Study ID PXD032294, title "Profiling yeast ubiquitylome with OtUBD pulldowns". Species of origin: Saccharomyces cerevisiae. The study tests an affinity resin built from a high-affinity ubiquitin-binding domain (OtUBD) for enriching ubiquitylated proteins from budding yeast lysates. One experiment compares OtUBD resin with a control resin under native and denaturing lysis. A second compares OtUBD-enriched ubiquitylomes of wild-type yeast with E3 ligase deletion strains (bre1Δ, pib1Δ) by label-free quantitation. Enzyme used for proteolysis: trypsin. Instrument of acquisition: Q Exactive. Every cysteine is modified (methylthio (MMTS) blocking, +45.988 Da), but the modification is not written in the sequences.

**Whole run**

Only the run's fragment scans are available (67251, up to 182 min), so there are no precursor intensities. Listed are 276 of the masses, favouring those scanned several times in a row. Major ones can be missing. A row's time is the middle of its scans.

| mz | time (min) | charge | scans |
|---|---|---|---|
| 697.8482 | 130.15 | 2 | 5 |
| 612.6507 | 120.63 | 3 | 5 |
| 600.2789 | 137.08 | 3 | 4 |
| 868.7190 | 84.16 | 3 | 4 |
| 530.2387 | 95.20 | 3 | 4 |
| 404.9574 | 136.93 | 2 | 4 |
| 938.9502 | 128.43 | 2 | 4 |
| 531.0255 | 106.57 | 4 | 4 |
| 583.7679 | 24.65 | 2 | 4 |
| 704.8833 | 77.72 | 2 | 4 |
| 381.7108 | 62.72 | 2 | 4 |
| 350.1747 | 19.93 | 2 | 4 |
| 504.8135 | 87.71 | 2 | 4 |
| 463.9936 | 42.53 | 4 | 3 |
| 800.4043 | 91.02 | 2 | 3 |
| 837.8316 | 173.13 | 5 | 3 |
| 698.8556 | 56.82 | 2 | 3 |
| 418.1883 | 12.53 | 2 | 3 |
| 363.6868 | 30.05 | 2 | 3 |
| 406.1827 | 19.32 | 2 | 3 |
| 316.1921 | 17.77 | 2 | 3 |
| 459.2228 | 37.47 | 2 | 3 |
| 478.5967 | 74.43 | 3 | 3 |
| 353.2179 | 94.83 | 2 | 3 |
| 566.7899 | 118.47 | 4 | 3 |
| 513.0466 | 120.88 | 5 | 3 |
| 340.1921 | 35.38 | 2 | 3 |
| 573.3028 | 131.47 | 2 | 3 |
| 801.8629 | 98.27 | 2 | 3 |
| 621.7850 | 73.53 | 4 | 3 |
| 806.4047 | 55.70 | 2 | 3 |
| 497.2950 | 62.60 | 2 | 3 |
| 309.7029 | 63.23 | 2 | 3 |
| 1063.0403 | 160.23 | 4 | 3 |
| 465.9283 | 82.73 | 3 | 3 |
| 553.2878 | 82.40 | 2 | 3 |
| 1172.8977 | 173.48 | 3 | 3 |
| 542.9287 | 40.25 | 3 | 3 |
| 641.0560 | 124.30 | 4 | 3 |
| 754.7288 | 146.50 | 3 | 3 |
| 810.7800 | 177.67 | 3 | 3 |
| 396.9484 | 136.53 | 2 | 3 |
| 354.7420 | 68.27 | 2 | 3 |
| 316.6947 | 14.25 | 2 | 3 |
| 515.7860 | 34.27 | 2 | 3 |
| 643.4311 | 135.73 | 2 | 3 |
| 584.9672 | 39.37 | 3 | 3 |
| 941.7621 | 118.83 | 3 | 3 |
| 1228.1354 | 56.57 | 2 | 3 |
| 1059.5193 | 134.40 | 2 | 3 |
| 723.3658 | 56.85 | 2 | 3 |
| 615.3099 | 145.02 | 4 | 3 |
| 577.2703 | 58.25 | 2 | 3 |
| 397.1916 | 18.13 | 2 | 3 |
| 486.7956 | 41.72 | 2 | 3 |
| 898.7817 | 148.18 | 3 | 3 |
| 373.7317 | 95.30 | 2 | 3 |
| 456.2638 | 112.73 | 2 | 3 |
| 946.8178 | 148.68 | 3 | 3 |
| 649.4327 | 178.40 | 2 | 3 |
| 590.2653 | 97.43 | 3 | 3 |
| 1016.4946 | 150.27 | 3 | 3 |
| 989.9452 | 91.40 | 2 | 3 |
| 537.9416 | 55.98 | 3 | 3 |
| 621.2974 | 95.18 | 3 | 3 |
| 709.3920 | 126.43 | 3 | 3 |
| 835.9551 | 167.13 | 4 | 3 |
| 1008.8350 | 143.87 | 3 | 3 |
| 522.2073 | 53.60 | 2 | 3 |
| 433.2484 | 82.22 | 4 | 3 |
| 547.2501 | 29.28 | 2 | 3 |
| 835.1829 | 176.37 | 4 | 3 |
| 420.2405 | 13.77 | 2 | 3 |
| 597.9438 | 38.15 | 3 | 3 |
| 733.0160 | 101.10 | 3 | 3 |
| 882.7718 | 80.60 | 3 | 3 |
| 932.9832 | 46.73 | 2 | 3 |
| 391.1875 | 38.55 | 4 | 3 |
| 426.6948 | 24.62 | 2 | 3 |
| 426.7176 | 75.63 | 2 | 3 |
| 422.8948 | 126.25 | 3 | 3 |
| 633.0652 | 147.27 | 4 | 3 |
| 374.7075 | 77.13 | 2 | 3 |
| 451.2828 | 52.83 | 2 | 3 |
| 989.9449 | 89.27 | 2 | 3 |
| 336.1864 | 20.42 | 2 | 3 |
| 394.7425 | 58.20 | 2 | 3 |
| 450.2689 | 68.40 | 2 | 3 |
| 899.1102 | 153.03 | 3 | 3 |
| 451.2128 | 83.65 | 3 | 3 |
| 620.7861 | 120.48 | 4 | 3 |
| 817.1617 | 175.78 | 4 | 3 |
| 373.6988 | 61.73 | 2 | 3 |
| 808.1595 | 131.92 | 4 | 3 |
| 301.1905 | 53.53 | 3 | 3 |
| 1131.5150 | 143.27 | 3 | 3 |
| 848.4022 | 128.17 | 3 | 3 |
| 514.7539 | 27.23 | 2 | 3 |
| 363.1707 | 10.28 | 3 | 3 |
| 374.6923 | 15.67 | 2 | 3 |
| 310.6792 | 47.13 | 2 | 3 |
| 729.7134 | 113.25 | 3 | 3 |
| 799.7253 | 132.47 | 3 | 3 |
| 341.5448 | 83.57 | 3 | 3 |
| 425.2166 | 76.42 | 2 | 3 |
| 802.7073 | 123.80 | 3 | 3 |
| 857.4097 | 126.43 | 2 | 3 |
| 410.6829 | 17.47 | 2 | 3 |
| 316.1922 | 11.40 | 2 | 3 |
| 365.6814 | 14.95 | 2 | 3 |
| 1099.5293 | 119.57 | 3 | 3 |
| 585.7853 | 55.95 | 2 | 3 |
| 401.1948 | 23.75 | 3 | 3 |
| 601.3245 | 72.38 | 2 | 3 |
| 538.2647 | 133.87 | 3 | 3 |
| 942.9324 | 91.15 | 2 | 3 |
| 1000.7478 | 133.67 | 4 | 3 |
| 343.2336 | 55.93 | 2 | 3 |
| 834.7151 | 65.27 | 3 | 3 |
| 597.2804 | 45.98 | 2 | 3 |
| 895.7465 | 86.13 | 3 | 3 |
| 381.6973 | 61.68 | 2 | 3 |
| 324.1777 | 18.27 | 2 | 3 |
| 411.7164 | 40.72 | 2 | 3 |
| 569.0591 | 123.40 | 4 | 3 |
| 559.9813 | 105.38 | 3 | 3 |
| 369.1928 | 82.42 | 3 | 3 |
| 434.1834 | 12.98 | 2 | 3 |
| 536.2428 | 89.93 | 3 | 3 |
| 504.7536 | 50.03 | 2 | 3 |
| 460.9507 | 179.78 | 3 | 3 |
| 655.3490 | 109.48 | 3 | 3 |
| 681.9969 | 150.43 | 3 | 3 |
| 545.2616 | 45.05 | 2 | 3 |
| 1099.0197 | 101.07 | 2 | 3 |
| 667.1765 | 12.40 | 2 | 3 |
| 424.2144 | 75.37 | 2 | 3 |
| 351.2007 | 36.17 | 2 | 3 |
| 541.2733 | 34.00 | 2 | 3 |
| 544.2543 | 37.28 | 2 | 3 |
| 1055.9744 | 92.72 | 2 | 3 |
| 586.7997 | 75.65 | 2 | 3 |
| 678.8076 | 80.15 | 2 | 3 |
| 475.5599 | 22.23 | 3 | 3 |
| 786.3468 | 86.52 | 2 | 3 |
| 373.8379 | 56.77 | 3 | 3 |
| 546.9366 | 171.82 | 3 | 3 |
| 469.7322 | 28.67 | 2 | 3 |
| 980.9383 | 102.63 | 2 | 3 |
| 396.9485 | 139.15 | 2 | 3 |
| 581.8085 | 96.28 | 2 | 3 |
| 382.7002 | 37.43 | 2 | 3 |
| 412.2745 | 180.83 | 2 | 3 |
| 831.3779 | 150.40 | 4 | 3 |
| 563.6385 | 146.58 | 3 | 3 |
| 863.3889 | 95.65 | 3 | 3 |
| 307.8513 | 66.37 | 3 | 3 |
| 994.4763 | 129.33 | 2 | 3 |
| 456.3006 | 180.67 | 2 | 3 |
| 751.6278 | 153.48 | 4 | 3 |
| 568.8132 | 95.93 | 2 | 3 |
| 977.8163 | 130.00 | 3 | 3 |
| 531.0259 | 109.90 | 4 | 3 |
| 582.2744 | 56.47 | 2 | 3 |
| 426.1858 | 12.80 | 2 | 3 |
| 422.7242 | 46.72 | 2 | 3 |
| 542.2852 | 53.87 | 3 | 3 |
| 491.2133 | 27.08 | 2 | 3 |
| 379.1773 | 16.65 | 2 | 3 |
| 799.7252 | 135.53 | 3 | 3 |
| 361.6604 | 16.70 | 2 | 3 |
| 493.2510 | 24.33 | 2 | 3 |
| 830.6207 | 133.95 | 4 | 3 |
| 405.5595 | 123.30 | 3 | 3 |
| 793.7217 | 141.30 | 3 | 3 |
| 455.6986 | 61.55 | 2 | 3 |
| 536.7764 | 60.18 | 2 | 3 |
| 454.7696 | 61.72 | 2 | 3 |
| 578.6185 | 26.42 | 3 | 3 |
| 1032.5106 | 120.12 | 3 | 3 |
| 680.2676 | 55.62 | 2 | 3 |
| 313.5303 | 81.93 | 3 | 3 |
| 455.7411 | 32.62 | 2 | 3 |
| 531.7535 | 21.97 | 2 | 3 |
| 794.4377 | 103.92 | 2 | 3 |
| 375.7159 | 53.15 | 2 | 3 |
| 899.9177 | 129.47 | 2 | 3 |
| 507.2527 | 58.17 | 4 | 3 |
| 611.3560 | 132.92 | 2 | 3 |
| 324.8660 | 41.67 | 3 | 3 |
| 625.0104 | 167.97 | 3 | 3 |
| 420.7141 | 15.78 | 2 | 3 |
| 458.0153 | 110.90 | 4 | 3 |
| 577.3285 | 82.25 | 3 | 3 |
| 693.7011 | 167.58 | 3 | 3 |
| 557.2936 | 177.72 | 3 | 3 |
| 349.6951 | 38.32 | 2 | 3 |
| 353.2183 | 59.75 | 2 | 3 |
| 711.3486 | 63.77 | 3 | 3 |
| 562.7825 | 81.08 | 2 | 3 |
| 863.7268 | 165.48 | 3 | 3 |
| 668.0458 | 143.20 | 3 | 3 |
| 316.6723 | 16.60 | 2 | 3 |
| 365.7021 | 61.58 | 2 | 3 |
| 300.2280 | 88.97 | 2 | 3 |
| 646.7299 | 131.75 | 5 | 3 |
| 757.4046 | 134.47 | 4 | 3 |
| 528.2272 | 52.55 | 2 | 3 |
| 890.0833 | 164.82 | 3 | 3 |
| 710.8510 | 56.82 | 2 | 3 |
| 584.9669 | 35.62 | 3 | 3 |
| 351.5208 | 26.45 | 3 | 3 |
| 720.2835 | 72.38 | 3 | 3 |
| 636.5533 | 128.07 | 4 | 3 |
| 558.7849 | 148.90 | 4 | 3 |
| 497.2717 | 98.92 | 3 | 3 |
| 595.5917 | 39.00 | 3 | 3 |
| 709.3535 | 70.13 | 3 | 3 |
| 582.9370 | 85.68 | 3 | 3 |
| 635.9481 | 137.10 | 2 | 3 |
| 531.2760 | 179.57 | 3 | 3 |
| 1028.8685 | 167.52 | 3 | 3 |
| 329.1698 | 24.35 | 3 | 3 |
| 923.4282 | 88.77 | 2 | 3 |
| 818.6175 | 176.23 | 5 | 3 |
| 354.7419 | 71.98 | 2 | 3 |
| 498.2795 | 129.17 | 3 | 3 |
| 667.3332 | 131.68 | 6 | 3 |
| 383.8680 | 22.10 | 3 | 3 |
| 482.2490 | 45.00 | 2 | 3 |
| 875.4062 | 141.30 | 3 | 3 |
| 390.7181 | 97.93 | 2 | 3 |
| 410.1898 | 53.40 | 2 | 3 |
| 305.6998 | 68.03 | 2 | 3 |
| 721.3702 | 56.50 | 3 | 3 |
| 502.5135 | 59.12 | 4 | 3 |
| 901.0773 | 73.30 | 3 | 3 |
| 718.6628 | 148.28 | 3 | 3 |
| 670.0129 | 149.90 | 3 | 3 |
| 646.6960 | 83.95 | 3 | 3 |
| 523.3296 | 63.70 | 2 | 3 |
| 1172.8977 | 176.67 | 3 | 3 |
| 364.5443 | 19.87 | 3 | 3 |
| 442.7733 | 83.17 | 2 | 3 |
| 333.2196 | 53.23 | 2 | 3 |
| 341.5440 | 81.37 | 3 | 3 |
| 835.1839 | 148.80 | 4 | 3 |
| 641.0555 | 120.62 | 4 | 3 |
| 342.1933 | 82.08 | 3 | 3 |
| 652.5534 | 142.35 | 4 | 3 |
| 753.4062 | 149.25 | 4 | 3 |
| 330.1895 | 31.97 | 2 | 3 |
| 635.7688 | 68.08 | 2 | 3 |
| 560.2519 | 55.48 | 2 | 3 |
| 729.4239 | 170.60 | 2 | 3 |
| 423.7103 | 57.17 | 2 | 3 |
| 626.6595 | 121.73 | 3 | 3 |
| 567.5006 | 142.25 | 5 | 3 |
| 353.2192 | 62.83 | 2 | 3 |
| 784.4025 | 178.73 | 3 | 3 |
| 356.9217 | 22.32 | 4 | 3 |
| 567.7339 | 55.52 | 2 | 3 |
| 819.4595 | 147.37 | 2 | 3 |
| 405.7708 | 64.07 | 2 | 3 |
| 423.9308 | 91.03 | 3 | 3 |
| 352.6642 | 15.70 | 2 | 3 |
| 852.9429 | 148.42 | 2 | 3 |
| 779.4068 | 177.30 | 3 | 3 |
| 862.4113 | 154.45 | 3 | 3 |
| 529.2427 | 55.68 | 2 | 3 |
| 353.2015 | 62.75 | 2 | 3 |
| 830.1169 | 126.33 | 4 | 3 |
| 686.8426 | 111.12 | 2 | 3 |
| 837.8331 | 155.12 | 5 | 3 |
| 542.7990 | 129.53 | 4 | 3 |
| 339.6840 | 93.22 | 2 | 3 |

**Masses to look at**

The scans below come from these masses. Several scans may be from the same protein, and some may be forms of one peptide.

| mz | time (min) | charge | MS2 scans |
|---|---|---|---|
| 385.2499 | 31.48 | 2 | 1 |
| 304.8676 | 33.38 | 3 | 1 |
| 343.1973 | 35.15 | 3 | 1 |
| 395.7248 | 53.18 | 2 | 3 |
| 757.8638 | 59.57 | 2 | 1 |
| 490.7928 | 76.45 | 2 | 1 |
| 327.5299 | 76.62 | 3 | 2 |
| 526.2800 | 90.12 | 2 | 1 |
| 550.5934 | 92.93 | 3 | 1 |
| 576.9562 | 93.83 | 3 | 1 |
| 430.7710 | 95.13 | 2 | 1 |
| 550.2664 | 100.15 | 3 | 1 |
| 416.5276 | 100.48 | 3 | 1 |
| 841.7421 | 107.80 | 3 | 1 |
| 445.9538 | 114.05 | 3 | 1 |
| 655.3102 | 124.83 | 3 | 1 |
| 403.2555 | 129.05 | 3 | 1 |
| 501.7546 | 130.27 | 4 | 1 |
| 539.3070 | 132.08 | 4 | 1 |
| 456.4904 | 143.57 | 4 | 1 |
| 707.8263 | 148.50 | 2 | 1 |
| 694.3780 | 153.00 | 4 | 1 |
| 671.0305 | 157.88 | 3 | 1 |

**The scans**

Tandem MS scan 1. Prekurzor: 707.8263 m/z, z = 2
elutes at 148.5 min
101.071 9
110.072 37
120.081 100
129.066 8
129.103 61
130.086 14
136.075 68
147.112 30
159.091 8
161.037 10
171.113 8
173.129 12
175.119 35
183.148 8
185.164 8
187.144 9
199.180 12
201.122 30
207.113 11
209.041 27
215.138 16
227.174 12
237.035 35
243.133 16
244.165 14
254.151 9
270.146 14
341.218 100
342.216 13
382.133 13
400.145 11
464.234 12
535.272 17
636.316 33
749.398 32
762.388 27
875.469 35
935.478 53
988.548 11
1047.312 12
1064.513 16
Peptide matches:
- SCLEWLTASTEK with an M+1 precursor [0.99]
Ions assigned:
147.112 y(1)+
464.234 y(4)+
535.272 y(5)+
636.316 y(6)+
749.398 y(7)+
935.478 y(8)+
1064.513 y(9)+
237.035 b(2)+
129.103 y(1)-H2O+
130.086 y(1)-NH3+
209.041 a(2)+
159.091 imm(W)

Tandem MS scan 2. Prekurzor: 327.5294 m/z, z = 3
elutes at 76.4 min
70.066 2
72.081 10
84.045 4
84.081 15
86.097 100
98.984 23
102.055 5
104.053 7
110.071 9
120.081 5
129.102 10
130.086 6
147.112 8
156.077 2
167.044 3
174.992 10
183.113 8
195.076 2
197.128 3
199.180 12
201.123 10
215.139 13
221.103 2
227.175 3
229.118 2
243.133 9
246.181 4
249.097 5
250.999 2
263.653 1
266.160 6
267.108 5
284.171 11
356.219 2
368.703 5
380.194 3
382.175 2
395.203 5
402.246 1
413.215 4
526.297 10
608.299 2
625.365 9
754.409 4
Peptide matches:
- LLEVLEHK [0.99]
Ions assigned:
147.112 y(1)+
284.171 y(2)+
413.215 y(3)+
526.297 y(4)+
263.653 y(4)++
625.365 y(5)+
754.409 y(6)+
227.175 b(2)+
356.219 b(3)+
129.102 y(1)-H2O+
130.086 y(1)-NH3+
266.160 y(2)-H2O+
395.203 y(3)-H2O+
368.703 y(6)-H2O++
199.180 a(2)+
201.123 EV-CO internal
215.139 LE-CO internal
229.118 EV internal
243.133 LE internal
249.097 EH-H2O internal
267.108 EH internal
380.194 LEH internal
72.081 imm(V)
84.045 imm(E-H2O)
84.081 imm(K-NH3)
86.097 imm(L/I)
102.055 imm(E)
110.071 imm(H)

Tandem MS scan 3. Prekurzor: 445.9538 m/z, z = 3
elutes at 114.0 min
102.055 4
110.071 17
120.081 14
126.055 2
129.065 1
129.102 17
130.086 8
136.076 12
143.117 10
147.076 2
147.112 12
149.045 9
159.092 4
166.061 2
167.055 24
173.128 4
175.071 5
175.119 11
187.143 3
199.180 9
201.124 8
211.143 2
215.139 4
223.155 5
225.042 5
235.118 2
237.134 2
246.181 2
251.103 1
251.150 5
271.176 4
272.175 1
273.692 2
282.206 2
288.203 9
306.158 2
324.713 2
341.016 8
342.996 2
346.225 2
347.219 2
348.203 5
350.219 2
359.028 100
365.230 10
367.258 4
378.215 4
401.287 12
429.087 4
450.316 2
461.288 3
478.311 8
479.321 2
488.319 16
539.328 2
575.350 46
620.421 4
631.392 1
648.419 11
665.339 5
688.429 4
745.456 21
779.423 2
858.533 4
Peptide matches:
- KVHILGISSLLR [0.99]
Ions assigned:
175.119 y(1)+
288.203 y(2)+
401.287 y(3)+
488.319 y(4)+
575.350 y(5)+
688.429 y(6)+
745.456 y(7)+
858.533 y(8)+
365.230 b(3)+
478.311 b(4)+
648.419 b(6)+
324.713 b(6)++
271.176 y(2)-NH3+
211.143 b(2)-NH3+
347.219 b(3)-H2O+
348.203 b(3)-NH3+
461.288 b(4)-NH3+
631.392 b(6)-NH3+
450.316 a(4)+
620.421 a(6)+
350.219 VHI internal
110.071 imm(H)

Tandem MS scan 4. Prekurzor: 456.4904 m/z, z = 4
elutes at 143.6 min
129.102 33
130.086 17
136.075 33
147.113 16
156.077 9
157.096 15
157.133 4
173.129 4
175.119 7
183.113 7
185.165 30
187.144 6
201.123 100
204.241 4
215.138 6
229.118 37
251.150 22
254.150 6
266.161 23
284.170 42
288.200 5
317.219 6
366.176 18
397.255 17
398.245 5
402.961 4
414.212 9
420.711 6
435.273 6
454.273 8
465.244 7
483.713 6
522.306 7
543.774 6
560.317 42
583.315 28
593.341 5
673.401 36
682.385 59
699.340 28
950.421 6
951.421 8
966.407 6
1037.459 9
Peptide matches:
- SPDKEFFDAILYLHK [0.99]
Ions assigned:
147.113 y(1)+
284.170 y(2)+
397.255 y(3)+
560.317 y(4)+
673.401 y(5)+
966.407 b(8)+
483.713 b(8)++
1037.459 b(9)+
129.102 y(1)-H2O+
130.086 y(1)-NH3+
266.161 y(2)-H2O+
157.096 a(2)+
414.212 YLH internal
136.075 imm(Y)

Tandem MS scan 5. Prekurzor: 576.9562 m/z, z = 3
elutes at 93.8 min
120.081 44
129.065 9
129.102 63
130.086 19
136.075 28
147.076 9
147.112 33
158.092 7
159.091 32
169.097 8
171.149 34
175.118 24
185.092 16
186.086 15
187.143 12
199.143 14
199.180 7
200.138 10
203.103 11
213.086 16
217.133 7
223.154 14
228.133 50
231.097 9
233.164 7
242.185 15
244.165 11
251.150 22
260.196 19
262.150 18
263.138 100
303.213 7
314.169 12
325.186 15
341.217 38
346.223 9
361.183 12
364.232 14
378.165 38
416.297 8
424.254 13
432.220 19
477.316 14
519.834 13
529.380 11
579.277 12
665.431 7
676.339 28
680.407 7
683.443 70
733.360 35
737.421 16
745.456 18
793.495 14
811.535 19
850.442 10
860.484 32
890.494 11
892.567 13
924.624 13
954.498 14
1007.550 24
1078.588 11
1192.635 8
Peptide matches:
- SSQYANAFDSEIIKR [0.99]
Ions assigned:
175.118 y(1)+
303.213 y(2)+
416.297 y(3)+
529.380 y(4)+
745.456 y(6)+
860.484 y(7)+
1007.550 y(8)+
1078.588 y(9)+
1192.635 y(10)+
158.092 y(1)-NH3+
200.138 y(3)-NH3++
147.076 a(2)+
120.081 imm(F)
136.075 imm(Y)

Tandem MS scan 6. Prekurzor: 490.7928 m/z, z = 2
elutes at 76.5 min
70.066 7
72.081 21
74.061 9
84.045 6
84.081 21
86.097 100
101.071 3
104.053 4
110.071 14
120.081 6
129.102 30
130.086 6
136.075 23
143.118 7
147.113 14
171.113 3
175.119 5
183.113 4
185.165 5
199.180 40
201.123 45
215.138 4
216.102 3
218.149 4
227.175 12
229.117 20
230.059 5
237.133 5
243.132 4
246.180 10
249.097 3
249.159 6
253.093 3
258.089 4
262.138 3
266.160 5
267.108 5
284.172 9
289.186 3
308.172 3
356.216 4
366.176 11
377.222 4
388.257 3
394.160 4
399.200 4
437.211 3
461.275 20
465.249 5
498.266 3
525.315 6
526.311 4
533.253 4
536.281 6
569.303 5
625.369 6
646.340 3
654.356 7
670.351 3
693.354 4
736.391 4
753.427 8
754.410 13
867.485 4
The same neutral mass as scan 2, in a different charge state and at about the same time. The peaks in common include that scan's b(2)+, b(3)+, y(1)+, y(2)+, y(5)+ and y(6)+.
Peptide matches:
- LLEVLEHK [0.99]
Ions assigned:
147.113 y(1)+
284.172 y(2)+
625.369 y(5)+
754.410 y(6)+
867.485 y(7)+
227.175 b(2)+
356.216 b(3)+
129.102 y(1)-H2O+
130.086 y(1)-NH3+
266.160 y(2)-H2O+
736.391 y(6)-H2O+
199.180 a(2)+
72.081 imm(V)
84.045 imm(E-H2O)
84.081 imm(K-NH3)
86.097 imm(L/I)
110.071 imm(H)

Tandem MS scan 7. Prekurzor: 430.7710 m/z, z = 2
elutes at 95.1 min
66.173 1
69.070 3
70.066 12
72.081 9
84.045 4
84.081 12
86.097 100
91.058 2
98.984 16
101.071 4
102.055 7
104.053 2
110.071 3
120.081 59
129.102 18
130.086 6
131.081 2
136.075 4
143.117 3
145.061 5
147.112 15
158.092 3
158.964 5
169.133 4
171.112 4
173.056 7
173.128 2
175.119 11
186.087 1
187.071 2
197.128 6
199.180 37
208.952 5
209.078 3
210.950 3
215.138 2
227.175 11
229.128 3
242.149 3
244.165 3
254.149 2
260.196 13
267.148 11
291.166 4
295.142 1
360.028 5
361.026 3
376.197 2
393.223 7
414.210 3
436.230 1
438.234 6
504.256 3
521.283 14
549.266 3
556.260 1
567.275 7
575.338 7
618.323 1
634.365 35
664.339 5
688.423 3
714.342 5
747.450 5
Peptide matches:
- IIIQAFR [0.98]
Ions assigned:
175.119 y(1)+
393.223 y(3)+
521.283 y(4)+
634.365 y(5)+
747.450 y(6)+
227.175 b(2)+
158.092 y(1)-NH3+
376.197 y(3)-NH3+
504.256 y(4)-NH3+
199.180 a(2)+
242.149 IQ internal
84.045 imm(Q-NH3)
86.097 imm(L/I)
101.071 imm(Q)
120.081 imm(F)
Another precursor seems to contribute: FFEFGSK (2+), giving y(1)+ 147.112, y(3)+ 291.166, b(2)+ 295.142, y(4)+ 438.234, y(5)+ 567.275, y(6)+ 714.342

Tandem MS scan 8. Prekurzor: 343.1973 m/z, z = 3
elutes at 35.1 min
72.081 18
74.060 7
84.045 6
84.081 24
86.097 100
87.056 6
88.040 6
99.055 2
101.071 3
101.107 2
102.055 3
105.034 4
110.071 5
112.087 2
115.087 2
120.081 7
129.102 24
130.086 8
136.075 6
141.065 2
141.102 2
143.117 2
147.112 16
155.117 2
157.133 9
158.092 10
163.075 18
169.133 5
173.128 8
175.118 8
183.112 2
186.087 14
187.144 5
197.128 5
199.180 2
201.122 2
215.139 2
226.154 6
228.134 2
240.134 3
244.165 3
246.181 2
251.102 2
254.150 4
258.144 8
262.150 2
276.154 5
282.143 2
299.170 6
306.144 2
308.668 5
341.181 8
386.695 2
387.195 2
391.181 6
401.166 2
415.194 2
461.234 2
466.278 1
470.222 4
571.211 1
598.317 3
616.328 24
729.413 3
Peptide matches:
- INAIPKDEK [0.99]
Ions assigned:
147.112 y(1)+
74.060 y(1)++
276.154 y(2)+
391.181 y(3)+
616.328 y(5)+
308.668 y(5)++
729.413 y(6)+
228.134 b(2)+
299.170 b(3)+
129.102 y(1)-H2O+
130.086 y(1)-NH3+
258.144 y(2)-H2O+
598.317 y(5)-H2O+
282.143 b(3)-NH3+
158.092 NA-CO internal
186.087 NA internal
226.154 PK internal
341.181 PKD internal
470.222 PKDE internal
84.045 imm(E-H2O)
84.081 imm(K-NH3)
86.097 imm(L/I)
87.056 imm(N)
88.040 imm(D)
101.107 imm(K)
102.055 imm(E)

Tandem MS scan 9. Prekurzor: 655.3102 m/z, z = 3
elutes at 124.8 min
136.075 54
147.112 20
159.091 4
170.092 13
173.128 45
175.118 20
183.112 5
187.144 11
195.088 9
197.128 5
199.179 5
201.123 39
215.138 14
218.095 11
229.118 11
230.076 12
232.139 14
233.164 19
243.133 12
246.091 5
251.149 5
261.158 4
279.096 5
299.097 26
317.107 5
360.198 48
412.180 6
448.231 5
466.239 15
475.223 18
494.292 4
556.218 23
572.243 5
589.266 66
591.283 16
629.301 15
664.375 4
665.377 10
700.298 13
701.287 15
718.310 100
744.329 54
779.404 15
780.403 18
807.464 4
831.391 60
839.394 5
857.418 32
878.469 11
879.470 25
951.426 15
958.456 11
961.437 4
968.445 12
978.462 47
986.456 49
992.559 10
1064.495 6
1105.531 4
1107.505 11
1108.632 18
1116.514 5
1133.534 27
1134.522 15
Peptide matches:
- GHGTLYDLEFLENDQGR [0.99]
Ions assigned:
175.118 y(1)+
232.139 y(2)+
360.198 y(3)+
475.223 y(4)+
589.266 y(5)+
718.310 y(6)+
831.391 y(7)+
978.462 y(8)+
1107.505 y(9)+
195.088 b(2)+
466.239 b(5)+
629.301 b(6)+
744.329 b(7)+
857.418 b(8)+
986.456 b(9)+
1133.534 b(10)+
572.243 y(5)-NH3+
700.298 y(6)-H2O+
701.287 y(6)-NH3+
961.437 y(8)-NH3+
448.231 b(5)-H2O+
839.394 b(8)-H2O+
968.445 b(9)-H2O+
958.456 a(9)+
1105.531 a(10)+
187.144 TL-CO internal
197.128 TL-H2O internal
201.123 DL-CO internal
215.138 TL internal
229.118 DL internal
230.076 ND internal
233.164 FL-CO internal
243.133 LE internal
261.158 FL internal
279.096 YD internal
136.075 imm(Y)

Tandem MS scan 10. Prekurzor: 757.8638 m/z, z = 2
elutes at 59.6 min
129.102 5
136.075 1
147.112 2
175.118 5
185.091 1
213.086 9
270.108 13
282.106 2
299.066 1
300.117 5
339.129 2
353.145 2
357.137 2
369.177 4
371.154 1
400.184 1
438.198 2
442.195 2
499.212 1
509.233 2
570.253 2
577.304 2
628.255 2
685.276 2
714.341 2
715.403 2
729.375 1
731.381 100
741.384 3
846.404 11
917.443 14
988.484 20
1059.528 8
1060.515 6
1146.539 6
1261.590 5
Peptide matches:
- VGPDSAAADPGPAAYR [0.99]
Ions assigned:
175.118 y(1)+
577.304 y(5)+
731.381 y(7)+
846.404 y(8)+
917.443 y(9)+
988.484 y(10)+
1059.528 y(11)+
1146.539 y(12)+
1261.590 y(13)+
369.177 b(4)+
438.198 b(5)-H2O+
509.233 b(6)-H2O+
129.102 a(2)+
185.091 PD-CO internal
213.086 PD internal
270.108 GPD internal
282.106 PDS-H2O internal
300.117 PDS internal
357.137 GPDS internal
371.154 PDSA internal
136.075 imm(Y)

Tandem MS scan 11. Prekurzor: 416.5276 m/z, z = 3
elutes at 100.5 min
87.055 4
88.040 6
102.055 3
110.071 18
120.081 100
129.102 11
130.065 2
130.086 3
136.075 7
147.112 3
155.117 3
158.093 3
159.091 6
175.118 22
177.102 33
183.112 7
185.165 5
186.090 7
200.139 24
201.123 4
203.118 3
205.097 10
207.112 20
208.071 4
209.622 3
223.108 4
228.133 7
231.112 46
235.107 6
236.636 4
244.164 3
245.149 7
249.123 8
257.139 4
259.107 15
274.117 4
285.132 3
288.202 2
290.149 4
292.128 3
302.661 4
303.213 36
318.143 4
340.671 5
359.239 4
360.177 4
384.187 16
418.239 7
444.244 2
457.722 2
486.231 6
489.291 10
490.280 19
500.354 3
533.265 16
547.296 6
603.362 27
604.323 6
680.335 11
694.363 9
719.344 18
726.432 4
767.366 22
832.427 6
Peptide matches:
- EFGFSFDDKR [0.99]
Ions assigned:
175.118 y(1)+
303.213 y(2)+
418.239 y(3)+
209.622 y(3)++
533.265 y(4)+
680.335 y(5)+
340.671 y(5)++
767.366 y(6)+
384.187 y(6)++
457.722 y(7)++
486.231 y(8)++
158.093 y(1)-NH3+
259.107 b(2)-H2O+
102.055 a(1)+
249.123 a(2)+
177.102 FG-CO internal
205.097 FG internal
207.112 FS-CO internal
235.107 FS internal
274.117 GFS-H2O internal
292.128 GFS internal
88.040 imm(D)
120.081 imm(F)

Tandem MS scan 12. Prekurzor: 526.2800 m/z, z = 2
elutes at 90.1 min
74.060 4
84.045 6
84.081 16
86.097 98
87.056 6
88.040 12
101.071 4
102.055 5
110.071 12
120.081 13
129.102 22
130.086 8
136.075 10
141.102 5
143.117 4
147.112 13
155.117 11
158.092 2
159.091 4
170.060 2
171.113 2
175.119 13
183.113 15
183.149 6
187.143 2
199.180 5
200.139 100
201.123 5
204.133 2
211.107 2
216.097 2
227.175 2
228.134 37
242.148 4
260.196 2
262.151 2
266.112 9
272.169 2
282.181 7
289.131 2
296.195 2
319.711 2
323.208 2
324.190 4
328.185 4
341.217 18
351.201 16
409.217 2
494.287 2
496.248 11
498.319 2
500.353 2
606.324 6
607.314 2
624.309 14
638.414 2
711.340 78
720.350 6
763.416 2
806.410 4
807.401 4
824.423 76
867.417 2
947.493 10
Peptide matches:
- NLLSQSFSR [0.99]
Ions assigned:
175.119 y(1)+
262.151 y(2)+
409.217 y(3)+
496.248 y(4)+
624.309 y(5)+
711.340 y(6)+
824.423 y(7)+
228.134 b(2)+
341.217 b(3)+
158.092 y(1)-NH3+
806.410 y(7)-H2O+
807.401 y(7)-NH3+
211.107 b(2)-NH3+
323.208 b(3)-H2O+
324.190 b(3)-NH3+
87.056 a(1)+
200.139 a(2)+
183.113 LS-H2O internal
199.180 LL-CO internal
201.123 LS internal
216.097 SQ internal
227.175 LL internal
84.045 imm(Q-NH3)
86.097 imm(L/I)
101.071 imm(Q)
120.081 imm(F)

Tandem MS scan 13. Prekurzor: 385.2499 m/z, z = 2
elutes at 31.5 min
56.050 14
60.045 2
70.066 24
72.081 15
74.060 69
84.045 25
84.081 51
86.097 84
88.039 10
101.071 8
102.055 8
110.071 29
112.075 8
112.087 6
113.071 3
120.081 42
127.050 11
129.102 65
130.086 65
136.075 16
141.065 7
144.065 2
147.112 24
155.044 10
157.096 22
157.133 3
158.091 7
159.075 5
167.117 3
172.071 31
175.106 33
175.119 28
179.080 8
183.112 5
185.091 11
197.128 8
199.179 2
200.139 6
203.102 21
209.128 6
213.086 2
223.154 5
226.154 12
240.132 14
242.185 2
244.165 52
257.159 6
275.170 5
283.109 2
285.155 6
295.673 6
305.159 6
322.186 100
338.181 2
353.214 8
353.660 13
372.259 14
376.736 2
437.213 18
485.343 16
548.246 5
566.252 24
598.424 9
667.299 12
Peptide matches:
- GNILKPK [0.99]
Ions assigned:
147.112 y(1)+
244.165 y(2)+
372.259 y(3)+
485.343 y(4)+
598.424 y(5)+
172.071 b(2)+
285.155 b(3)+
129.102 y(1)-H2O+
130.086 y(1)-NH3+
226.154 y(2)-H2O+
155.044 b(2)-NH3+
257.159 a(3)+
376.736 p-NH3++
70.066 imm(P)
84.081 imm(K-NH3)
86.097 imm(L/I)

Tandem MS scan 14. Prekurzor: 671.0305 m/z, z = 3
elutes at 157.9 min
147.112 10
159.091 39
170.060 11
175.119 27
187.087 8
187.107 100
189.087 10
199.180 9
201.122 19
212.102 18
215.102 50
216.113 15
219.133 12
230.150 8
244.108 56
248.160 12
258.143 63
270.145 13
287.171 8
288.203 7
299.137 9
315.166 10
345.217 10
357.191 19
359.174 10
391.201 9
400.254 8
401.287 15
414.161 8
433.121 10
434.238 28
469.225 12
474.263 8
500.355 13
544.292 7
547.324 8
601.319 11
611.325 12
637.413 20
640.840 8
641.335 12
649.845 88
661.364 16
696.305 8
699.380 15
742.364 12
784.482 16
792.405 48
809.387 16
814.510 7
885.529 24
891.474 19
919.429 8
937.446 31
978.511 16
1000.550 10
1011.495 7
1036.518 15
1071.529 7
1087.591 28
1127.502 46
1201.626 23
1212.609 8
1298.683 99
Peptide matches:
- SGLLGWVPNSDTFHVLIR [0.99]
Ions assigned:
175.119 y(1)+
288.203 y(2)+
401.287 y(3)+
500.355 y(4)+
637.413 y(5)+
784.482 y(6)+
885.529 y(7)+
1000.550 y(8)+
1087.591 y(9)+
544.292 y(9)++
1201.626 y(10)+
601.319 y(10)++
1298.683 y(11)+
649.845 y(11)++
699.380 y(12)++
258.143 b(3)+
640.840 y(11)-H2O++
641.335 y(11)-NH3++
230.150 a(3)+
212.102 PN internal
216.113 GW-CO internal
244.108 GW internal
357.191 LGW internal
414.161 PNSD internal
159.091 imm(W)
Another precursor seems to contribute: WMYYELSHYHYNSFDQLTDIMHEIGR (5+), giving y(4)+ 474.263, y(5)+ 611.325, y(6)+ 742.364, y(9)+ 1071.529

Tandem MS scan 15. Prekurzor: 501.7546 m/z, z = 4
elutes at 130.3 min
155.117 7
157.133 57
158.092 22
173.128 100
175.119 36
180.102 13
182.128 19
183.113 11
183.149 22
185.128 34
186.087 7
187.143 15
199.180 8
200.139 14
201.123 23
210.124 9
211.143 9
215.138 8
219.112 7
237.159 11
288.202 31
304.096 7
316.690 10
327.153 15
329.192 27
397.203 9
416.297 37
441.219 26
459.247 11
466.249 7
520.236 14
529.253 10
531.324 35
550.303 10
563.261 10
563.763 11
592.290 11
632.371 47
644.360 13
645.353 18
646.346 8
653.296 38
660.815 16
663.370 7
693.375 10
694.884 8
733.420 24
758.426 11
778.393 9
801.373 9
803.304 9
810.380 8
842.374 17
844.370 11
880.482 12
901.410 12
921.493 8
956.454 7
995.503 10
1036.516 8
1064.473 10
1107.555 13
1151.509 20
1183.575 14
Peptide matches:
- SIAIAFLHSYTFPDHER [0.99]
Ions assigned:
175.119 y(1)+
441.219 y(3)+
186.087 y(4)+++
653.296 y(5)+
327.153 y(5)++
901.410 y(7)+
1064.473 y(8)+
1151.509 y(9)+
810.380 y(13)++
201.123 b(2)+
158.092 y(1)-NH3+
801.373 y(13)-H2O++
183.113 b(2)-H2O+
173.128 a(2)+
Another precursor seems to contribute: LALM(ox)TLCGGIHPGR (3+), giving b(2)+ 185.128, y(3)+ 329.192, y(4)+ 466.249, y(7)+ 693.375, y(8)+ 842.374

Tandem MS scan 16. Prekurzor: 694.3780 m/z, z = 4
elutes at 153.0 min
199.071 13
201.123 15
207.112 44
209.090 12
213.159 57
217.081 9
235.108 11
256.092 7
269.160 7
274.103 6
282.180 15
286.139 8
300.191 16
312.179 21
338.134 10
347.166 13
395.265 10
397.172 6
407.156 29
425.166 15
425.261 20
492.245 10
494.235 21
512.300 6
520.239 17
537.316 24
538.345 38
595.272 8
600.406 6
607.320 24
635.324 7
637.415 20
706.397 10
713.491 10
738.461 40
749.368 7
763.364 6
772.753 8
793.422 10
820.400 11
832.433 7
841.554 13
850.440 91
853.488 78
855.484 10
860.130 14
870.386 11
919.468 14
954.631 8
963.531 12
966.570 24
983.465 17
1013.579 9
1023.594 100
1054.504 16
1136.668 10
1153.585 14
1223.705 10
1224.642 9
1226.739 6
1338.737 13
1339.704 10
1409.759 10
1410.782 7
Peptide matches:
- LVSFGGAGGQHAIAVADSLGIDTVLIHR [0.99]
Ions assigned:
312.179 y(2)+
425.261 y(3)+
538.345 y(4)+
637.415 y(5)+
738.461 y(6)+
853.488 y(7)+
966.570 y(8)+
1023.594 y(9)+
512.300 y(9)++
1136.668 y(10)+
1223.705 y(11)+
1338.737 y(12)+
213.159 b(2)+
300.191 b(3)+
282.180 b(3)-H2O+
199.071 DT-H2O internal
201.123 SL internal
207.112 SF-CO internal
217.081 DT internal
235.108 SF internal
256.092 ADS-H2O internal
274.103 ADS internal
286.139 VAD internal

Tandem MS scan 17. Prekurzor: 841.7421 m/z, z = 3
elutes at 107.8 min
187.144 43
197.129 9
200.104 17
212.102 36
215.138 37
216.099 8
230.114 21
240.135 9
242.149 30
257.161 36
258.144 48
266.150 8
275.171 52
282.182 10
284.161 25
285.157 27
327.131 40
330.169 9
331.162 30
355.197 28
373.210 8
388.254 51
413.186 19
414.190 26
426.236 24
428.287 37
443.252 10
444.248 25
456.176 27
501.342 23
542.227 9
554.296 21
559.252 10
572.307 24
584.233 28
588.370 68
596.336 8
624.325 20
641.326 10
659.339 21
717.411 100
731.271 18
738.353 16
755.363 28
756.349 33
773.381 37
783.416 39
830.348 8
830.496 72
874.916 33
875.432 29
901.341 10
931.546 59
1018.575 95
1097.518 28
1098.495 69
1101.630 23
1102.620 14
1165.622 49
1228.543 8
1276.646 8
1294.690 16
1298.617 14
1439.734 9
Peptide matches: no confident match

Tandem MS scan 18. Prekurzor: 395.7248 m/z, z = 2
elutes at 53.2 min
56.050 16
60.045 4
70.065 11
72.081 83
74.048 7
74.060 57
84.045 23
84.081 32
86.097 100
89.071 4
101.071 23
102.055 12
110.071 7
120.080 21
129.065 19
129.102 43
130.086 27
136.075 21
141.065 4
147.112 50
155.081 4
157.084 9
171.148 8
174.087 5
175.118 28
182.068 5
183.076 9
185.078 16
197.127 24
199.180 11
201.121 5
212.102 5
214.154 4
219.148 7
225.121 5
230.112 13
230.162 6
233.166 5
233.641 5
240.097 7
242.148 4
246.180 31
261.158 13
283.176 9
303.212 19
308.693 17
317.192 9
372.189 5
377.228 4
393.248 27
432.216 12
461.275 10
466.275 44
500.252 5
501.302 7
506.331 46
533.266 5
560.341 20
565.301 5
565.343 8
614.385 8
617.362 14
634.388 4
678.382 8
Peptide matches: unknown

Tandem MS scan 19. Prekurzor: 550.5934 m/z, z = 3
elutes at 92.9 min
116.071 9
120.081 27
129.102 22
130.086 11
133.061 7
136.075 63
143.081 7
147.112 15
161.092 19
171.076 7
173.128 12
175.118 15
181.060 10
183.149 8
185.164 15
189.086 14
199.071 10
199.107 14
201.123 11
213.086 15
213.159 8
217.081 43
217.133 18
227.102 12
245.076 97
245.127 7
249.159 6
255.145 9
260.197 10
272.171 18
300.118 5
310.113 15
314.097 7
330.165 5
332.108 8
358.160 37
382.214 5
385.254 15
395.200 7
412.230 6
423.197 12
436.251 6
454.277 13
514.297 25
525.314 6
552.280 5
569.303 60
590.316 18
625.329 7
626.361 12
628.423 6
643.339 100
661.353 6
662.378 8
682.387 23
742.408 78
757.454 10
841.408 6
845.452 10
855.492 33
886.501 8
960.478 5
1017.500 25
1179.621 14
Peptide matches:
- TSEDSIGDYLN(deam)GHIK [0.99]
Ions assigned:
147.112 y(1)+
260.197 y(2)+
454.277 y(4)+
569.303 y(5)+
682.387 y(6)+
845.452 y(7)+
960.478 y(8)+
1017.500 y(9)+
189.086 b(2)+
129.102 y(1)-H2O+
130.086 y(1)-NH3+
552.280 y(5)-NH3+
171.076 b(2)-H2O+
300.118 b(3)-H2O+
161.092 a(2)+
310.113 N(deam)GH internal
314.097 SED-H2O internal
332.108 SED internal
423.197 LN(deam)GH internal
136.075 imm(Y)

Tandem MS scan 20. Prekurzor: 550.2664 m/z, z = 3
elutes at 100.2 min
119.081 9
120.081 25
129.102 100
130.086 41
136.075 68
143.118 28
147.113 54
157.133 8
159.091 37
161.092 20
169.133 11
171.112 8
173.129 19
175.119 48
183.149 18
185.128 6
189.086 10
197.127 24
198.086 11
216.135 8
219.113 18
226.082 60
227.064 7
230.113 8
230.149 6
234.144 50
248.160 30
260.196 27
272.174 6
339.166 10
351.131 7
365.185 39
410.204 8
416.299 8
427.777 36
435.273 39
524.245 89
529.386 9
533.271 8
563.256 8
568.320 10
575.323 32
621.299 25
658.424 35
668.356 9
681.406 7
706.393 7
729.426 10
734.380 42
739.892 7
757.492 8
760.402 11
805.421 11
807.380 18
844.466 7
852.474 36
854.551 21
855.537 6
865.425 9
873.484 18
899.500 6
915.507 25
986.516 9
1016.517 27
Relative to scan 19, the neutral mass is about 0.98 Da lighter. Shared peaks include scan 19's b(2)+, y(1)+ and y(2)+. Shifted by that mass: scan 19's y(5)+ to 568.320, y(6)+ to 681.406, y(7)+ to 844.466, y(9)+ to 1016.517.
Peptide matches:
- TSEDSIGDYLNGHIK [0.99]
Ions assigned:
147.113 y(1)+
260.196 y(2)+
568.320 y(5)+
681.406 y(6)+
844.466 y(7)+
1016.517 y(9)+
189.086 b(2)+
129.102 y(1)-H2O+
130.086 y(1)-NH3+
161.092 a(2)+
136.075 imm(Y)

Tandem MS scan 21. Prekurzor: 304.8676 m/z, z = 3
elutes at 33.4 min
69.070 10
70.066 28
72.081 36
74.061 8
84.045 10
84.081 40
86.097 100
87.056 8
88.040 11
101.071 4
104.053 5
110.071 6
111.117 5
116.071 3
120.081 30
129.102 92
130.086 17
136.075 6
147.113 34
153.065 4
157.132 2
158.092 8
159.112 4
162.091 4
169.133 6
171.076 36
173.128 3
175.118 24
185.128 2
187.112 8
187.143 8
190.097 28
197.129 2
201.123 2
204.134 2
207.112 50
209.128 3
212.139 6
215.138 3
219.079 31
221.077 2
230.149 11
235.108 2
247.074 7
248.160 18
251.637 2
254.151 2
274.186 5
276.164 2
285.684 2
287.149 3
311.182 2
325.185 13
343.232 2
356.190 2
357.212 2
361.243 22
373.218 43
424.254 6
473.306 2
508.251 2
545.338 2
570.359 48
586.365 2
Peptide matches:
- ITKPVQVK [0.85]
- something unlisted [0.15]
Ions assigned:
147.113 y(1)+
74.061 y(1)++
473.306 y(4)+
570.359 y(5)+
285.684 y(5)++
215.138 b(2)+
343.232 b(3)+
129.102 y(1)-H2O+
130.086 y(1)-NH3+
357.212 y(3)-NH3+
197.129 b(2)-H2O+
187.143 a(2)+
325.185 PVQ internal
424.254 PVQV internal
70.066 imm(P)
72.081 imm(V)
84.045 imm(Q-NH3)
84.081 imm(K-NH3)
86.097 imm(L/I)
101.071 imm(Q)

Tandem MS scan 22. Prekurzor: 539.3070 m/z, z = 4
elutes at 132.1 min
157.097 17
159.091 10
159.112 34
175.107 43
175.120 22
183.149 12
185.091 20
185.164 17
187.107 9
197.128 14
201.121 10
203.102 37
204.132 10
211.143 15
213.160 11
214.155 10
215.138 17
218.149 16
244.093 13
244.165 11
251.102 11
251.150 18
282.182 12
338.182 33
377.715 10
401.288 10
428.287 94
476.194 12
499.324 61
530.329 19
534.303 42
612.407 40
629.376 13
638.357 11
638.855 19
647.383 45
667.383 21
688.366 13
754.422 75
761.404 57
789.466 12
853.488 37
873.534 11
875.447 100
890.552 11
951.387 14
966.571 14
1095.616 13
Peptide matches:
- IHSPVLVNQAELVSHELIR [0.99]
Ions assigned:
175.120 y(1)+
401.288 y(3)+
530.329 y(4)+
667.383 y(5)+
754.422 y(6)+
377.715 y(6)++
853.488 y(7)+
966.571 y(8)+
1095.616 y(9)+
251.150 b(2)+
338.182 b(3)+
534.303 b(5)+
647.383 b(6)+
638.855 y(11)-H2O++
629.376 b(6)-H2O+

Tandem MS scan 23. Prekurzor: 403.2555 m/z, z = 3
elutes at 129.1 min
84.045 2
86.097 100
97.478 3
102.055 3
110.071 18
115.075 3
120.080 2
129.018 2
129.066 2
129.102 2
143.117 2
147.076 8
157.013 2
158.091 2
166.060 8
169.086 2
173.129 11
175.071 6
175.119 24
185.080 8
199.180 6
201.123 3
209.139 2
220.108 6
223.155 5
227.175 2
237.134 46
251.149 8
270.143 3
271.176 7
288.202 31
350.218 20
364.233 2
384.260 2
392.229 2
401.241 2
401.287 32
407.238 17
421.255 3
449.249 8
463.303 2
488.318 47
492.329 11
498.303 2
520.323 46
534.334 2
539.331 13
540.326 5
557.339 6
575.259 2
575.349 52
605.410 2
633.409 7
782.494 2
Compared with scan 3, this peptide measures about 128.09 Da lighter. Recurring here: scan 3's y(1)+, y(2)+, y(3)+, y(4)+ and y(5)+. Shifted by that mass: scan 3's b(3)+ to 237.134 (b(2)+ here), b(4)+ to 350.218 (b(3)+ here), b(6)+ to 520.323 (b(5)+ here).
Peptide matches:
- VHILGISSLLR [0.99]
Ions assigned:
175.119 y(1)+
288.202 y(2)+
401.287 y(3)+
488.318 y(4)+
575.349 y(5)+
237.134 b(2)+
350.218 b(3)+
463.303 b(4)+
520.323 b(5)+
633.409 b(6)+
158.091 y(1)-NH3+
271.176 y(2)-NH3+
384.260 y(3)-NH3+
557.339 y(5)-H2O+
421.255 y(8)-NH3++
209.139 a(2)+
492.329 a(5)+
605.410 a(6)+
147.076 SS-CO internal
173.129 IS-CO internal
175.071 SS internal
199.180 IL-CO internal
201.123 IS internal
223.155 HI-CO internal
227.175 IL internal
251.149 HI internal
364.233 HIL internal
401.241 ISSL internal
86.097 imm(L/I)
110.071 imm(H)

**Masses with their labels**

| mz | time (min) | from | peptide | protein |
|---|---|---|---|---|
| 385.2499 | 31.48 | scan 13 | GNILKPK | POA1 |
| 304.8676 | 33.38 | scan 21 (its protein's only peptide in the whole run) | ITKPVQVK | YNL095C (rests on one peptide) |
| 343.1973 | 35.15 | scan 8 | INAIPKDEK | KAP120 |
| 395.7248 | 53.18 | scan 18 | unknown | - |
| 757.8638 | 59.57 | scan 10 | VGPDSAAADPGPAAYR | OXP1 |
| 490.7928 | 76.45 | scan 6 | LLEVLEHK | OXP1 |
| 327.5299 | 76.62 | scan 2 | LLEVLEHK | OXP1 |
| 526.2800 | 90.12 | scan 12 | NLLSQSFSR | OXP1 |
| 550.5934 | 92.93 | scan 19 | TSEDSIGDYLN(deam)GHIK | POA1 |
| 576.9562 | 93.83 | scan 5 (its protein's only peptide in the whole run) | SSQYANAFDSEIIKR | BRL1 (rests on one peptide) |
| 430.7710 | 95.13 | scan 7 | IIIQAFR | TOR1 |
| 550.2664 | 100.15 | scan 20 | TSEDSIGDYLNGHIK | POA1 |
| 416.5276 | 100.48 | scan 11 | EFGFSFDDKR | OXP1 |
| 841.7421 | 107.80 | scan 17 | unknown | - |
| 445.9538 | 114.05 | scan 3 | KVHILGISSLLR | KAP120 |
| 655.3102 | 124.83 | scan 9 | GHGTLYDLEFLENDQGR | LYS1 |
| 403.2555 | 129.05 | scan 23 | VHILGISSLLR | KAP120 |
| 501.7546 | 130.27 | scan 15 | SIAIAFLHSYTFPDHER | OXP1 |
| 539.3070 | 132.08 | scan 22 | IHSPVLVNQAELVSHELIR | TOR1 |
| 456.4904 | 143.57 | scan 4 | SPDKEFFDAILYLHK | TOR1 |
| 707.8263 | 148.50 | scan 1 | SCLEWLTASTEK with an M+1 precursor | TOR1 |
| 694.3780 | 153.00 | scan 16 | LVSFGGAGGQHAIAVADSLGIDTVLIHR | OXP1 |
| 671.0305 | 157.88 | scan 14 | SGLLGWVPNSDTFHVLIR | TOR1 (or a close relative) |

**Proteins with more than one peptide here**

- Scans 1, 4, 7, 14 and 22: 5 peptides of Serine/threonine-protein kinase TOR1 (TOR1, P35169). These scans cover residues 206-217, 564-570, 1488-1502, 1937-1955 and 2171-2188 of its 2470 residues. 1 of the peptides could also come from a close relative.
- Scans 2, 6, 10, 11, 12, 15 and 16: 6 peptides of 5-oxoprolinase (OXP1, P28273). These scans cover residues 55-62, 197-213, 380-395, 490-517, 567-575 and 618-627 of its 1286 residues.
- Scans 3, 8 and 23: 3 peptides of Importin beta-like protein KAP120 (KAP120, Q02932). These scans cover residues 82-90 and 900-911 of its 1032 residues.
- Scans 13, 19 and 20: 2 peptides of ADP-ribose 1''-phosphate phosphatase (POA1, P38218). These scans cover residues 9-15 and 120-134 of its 177 residues.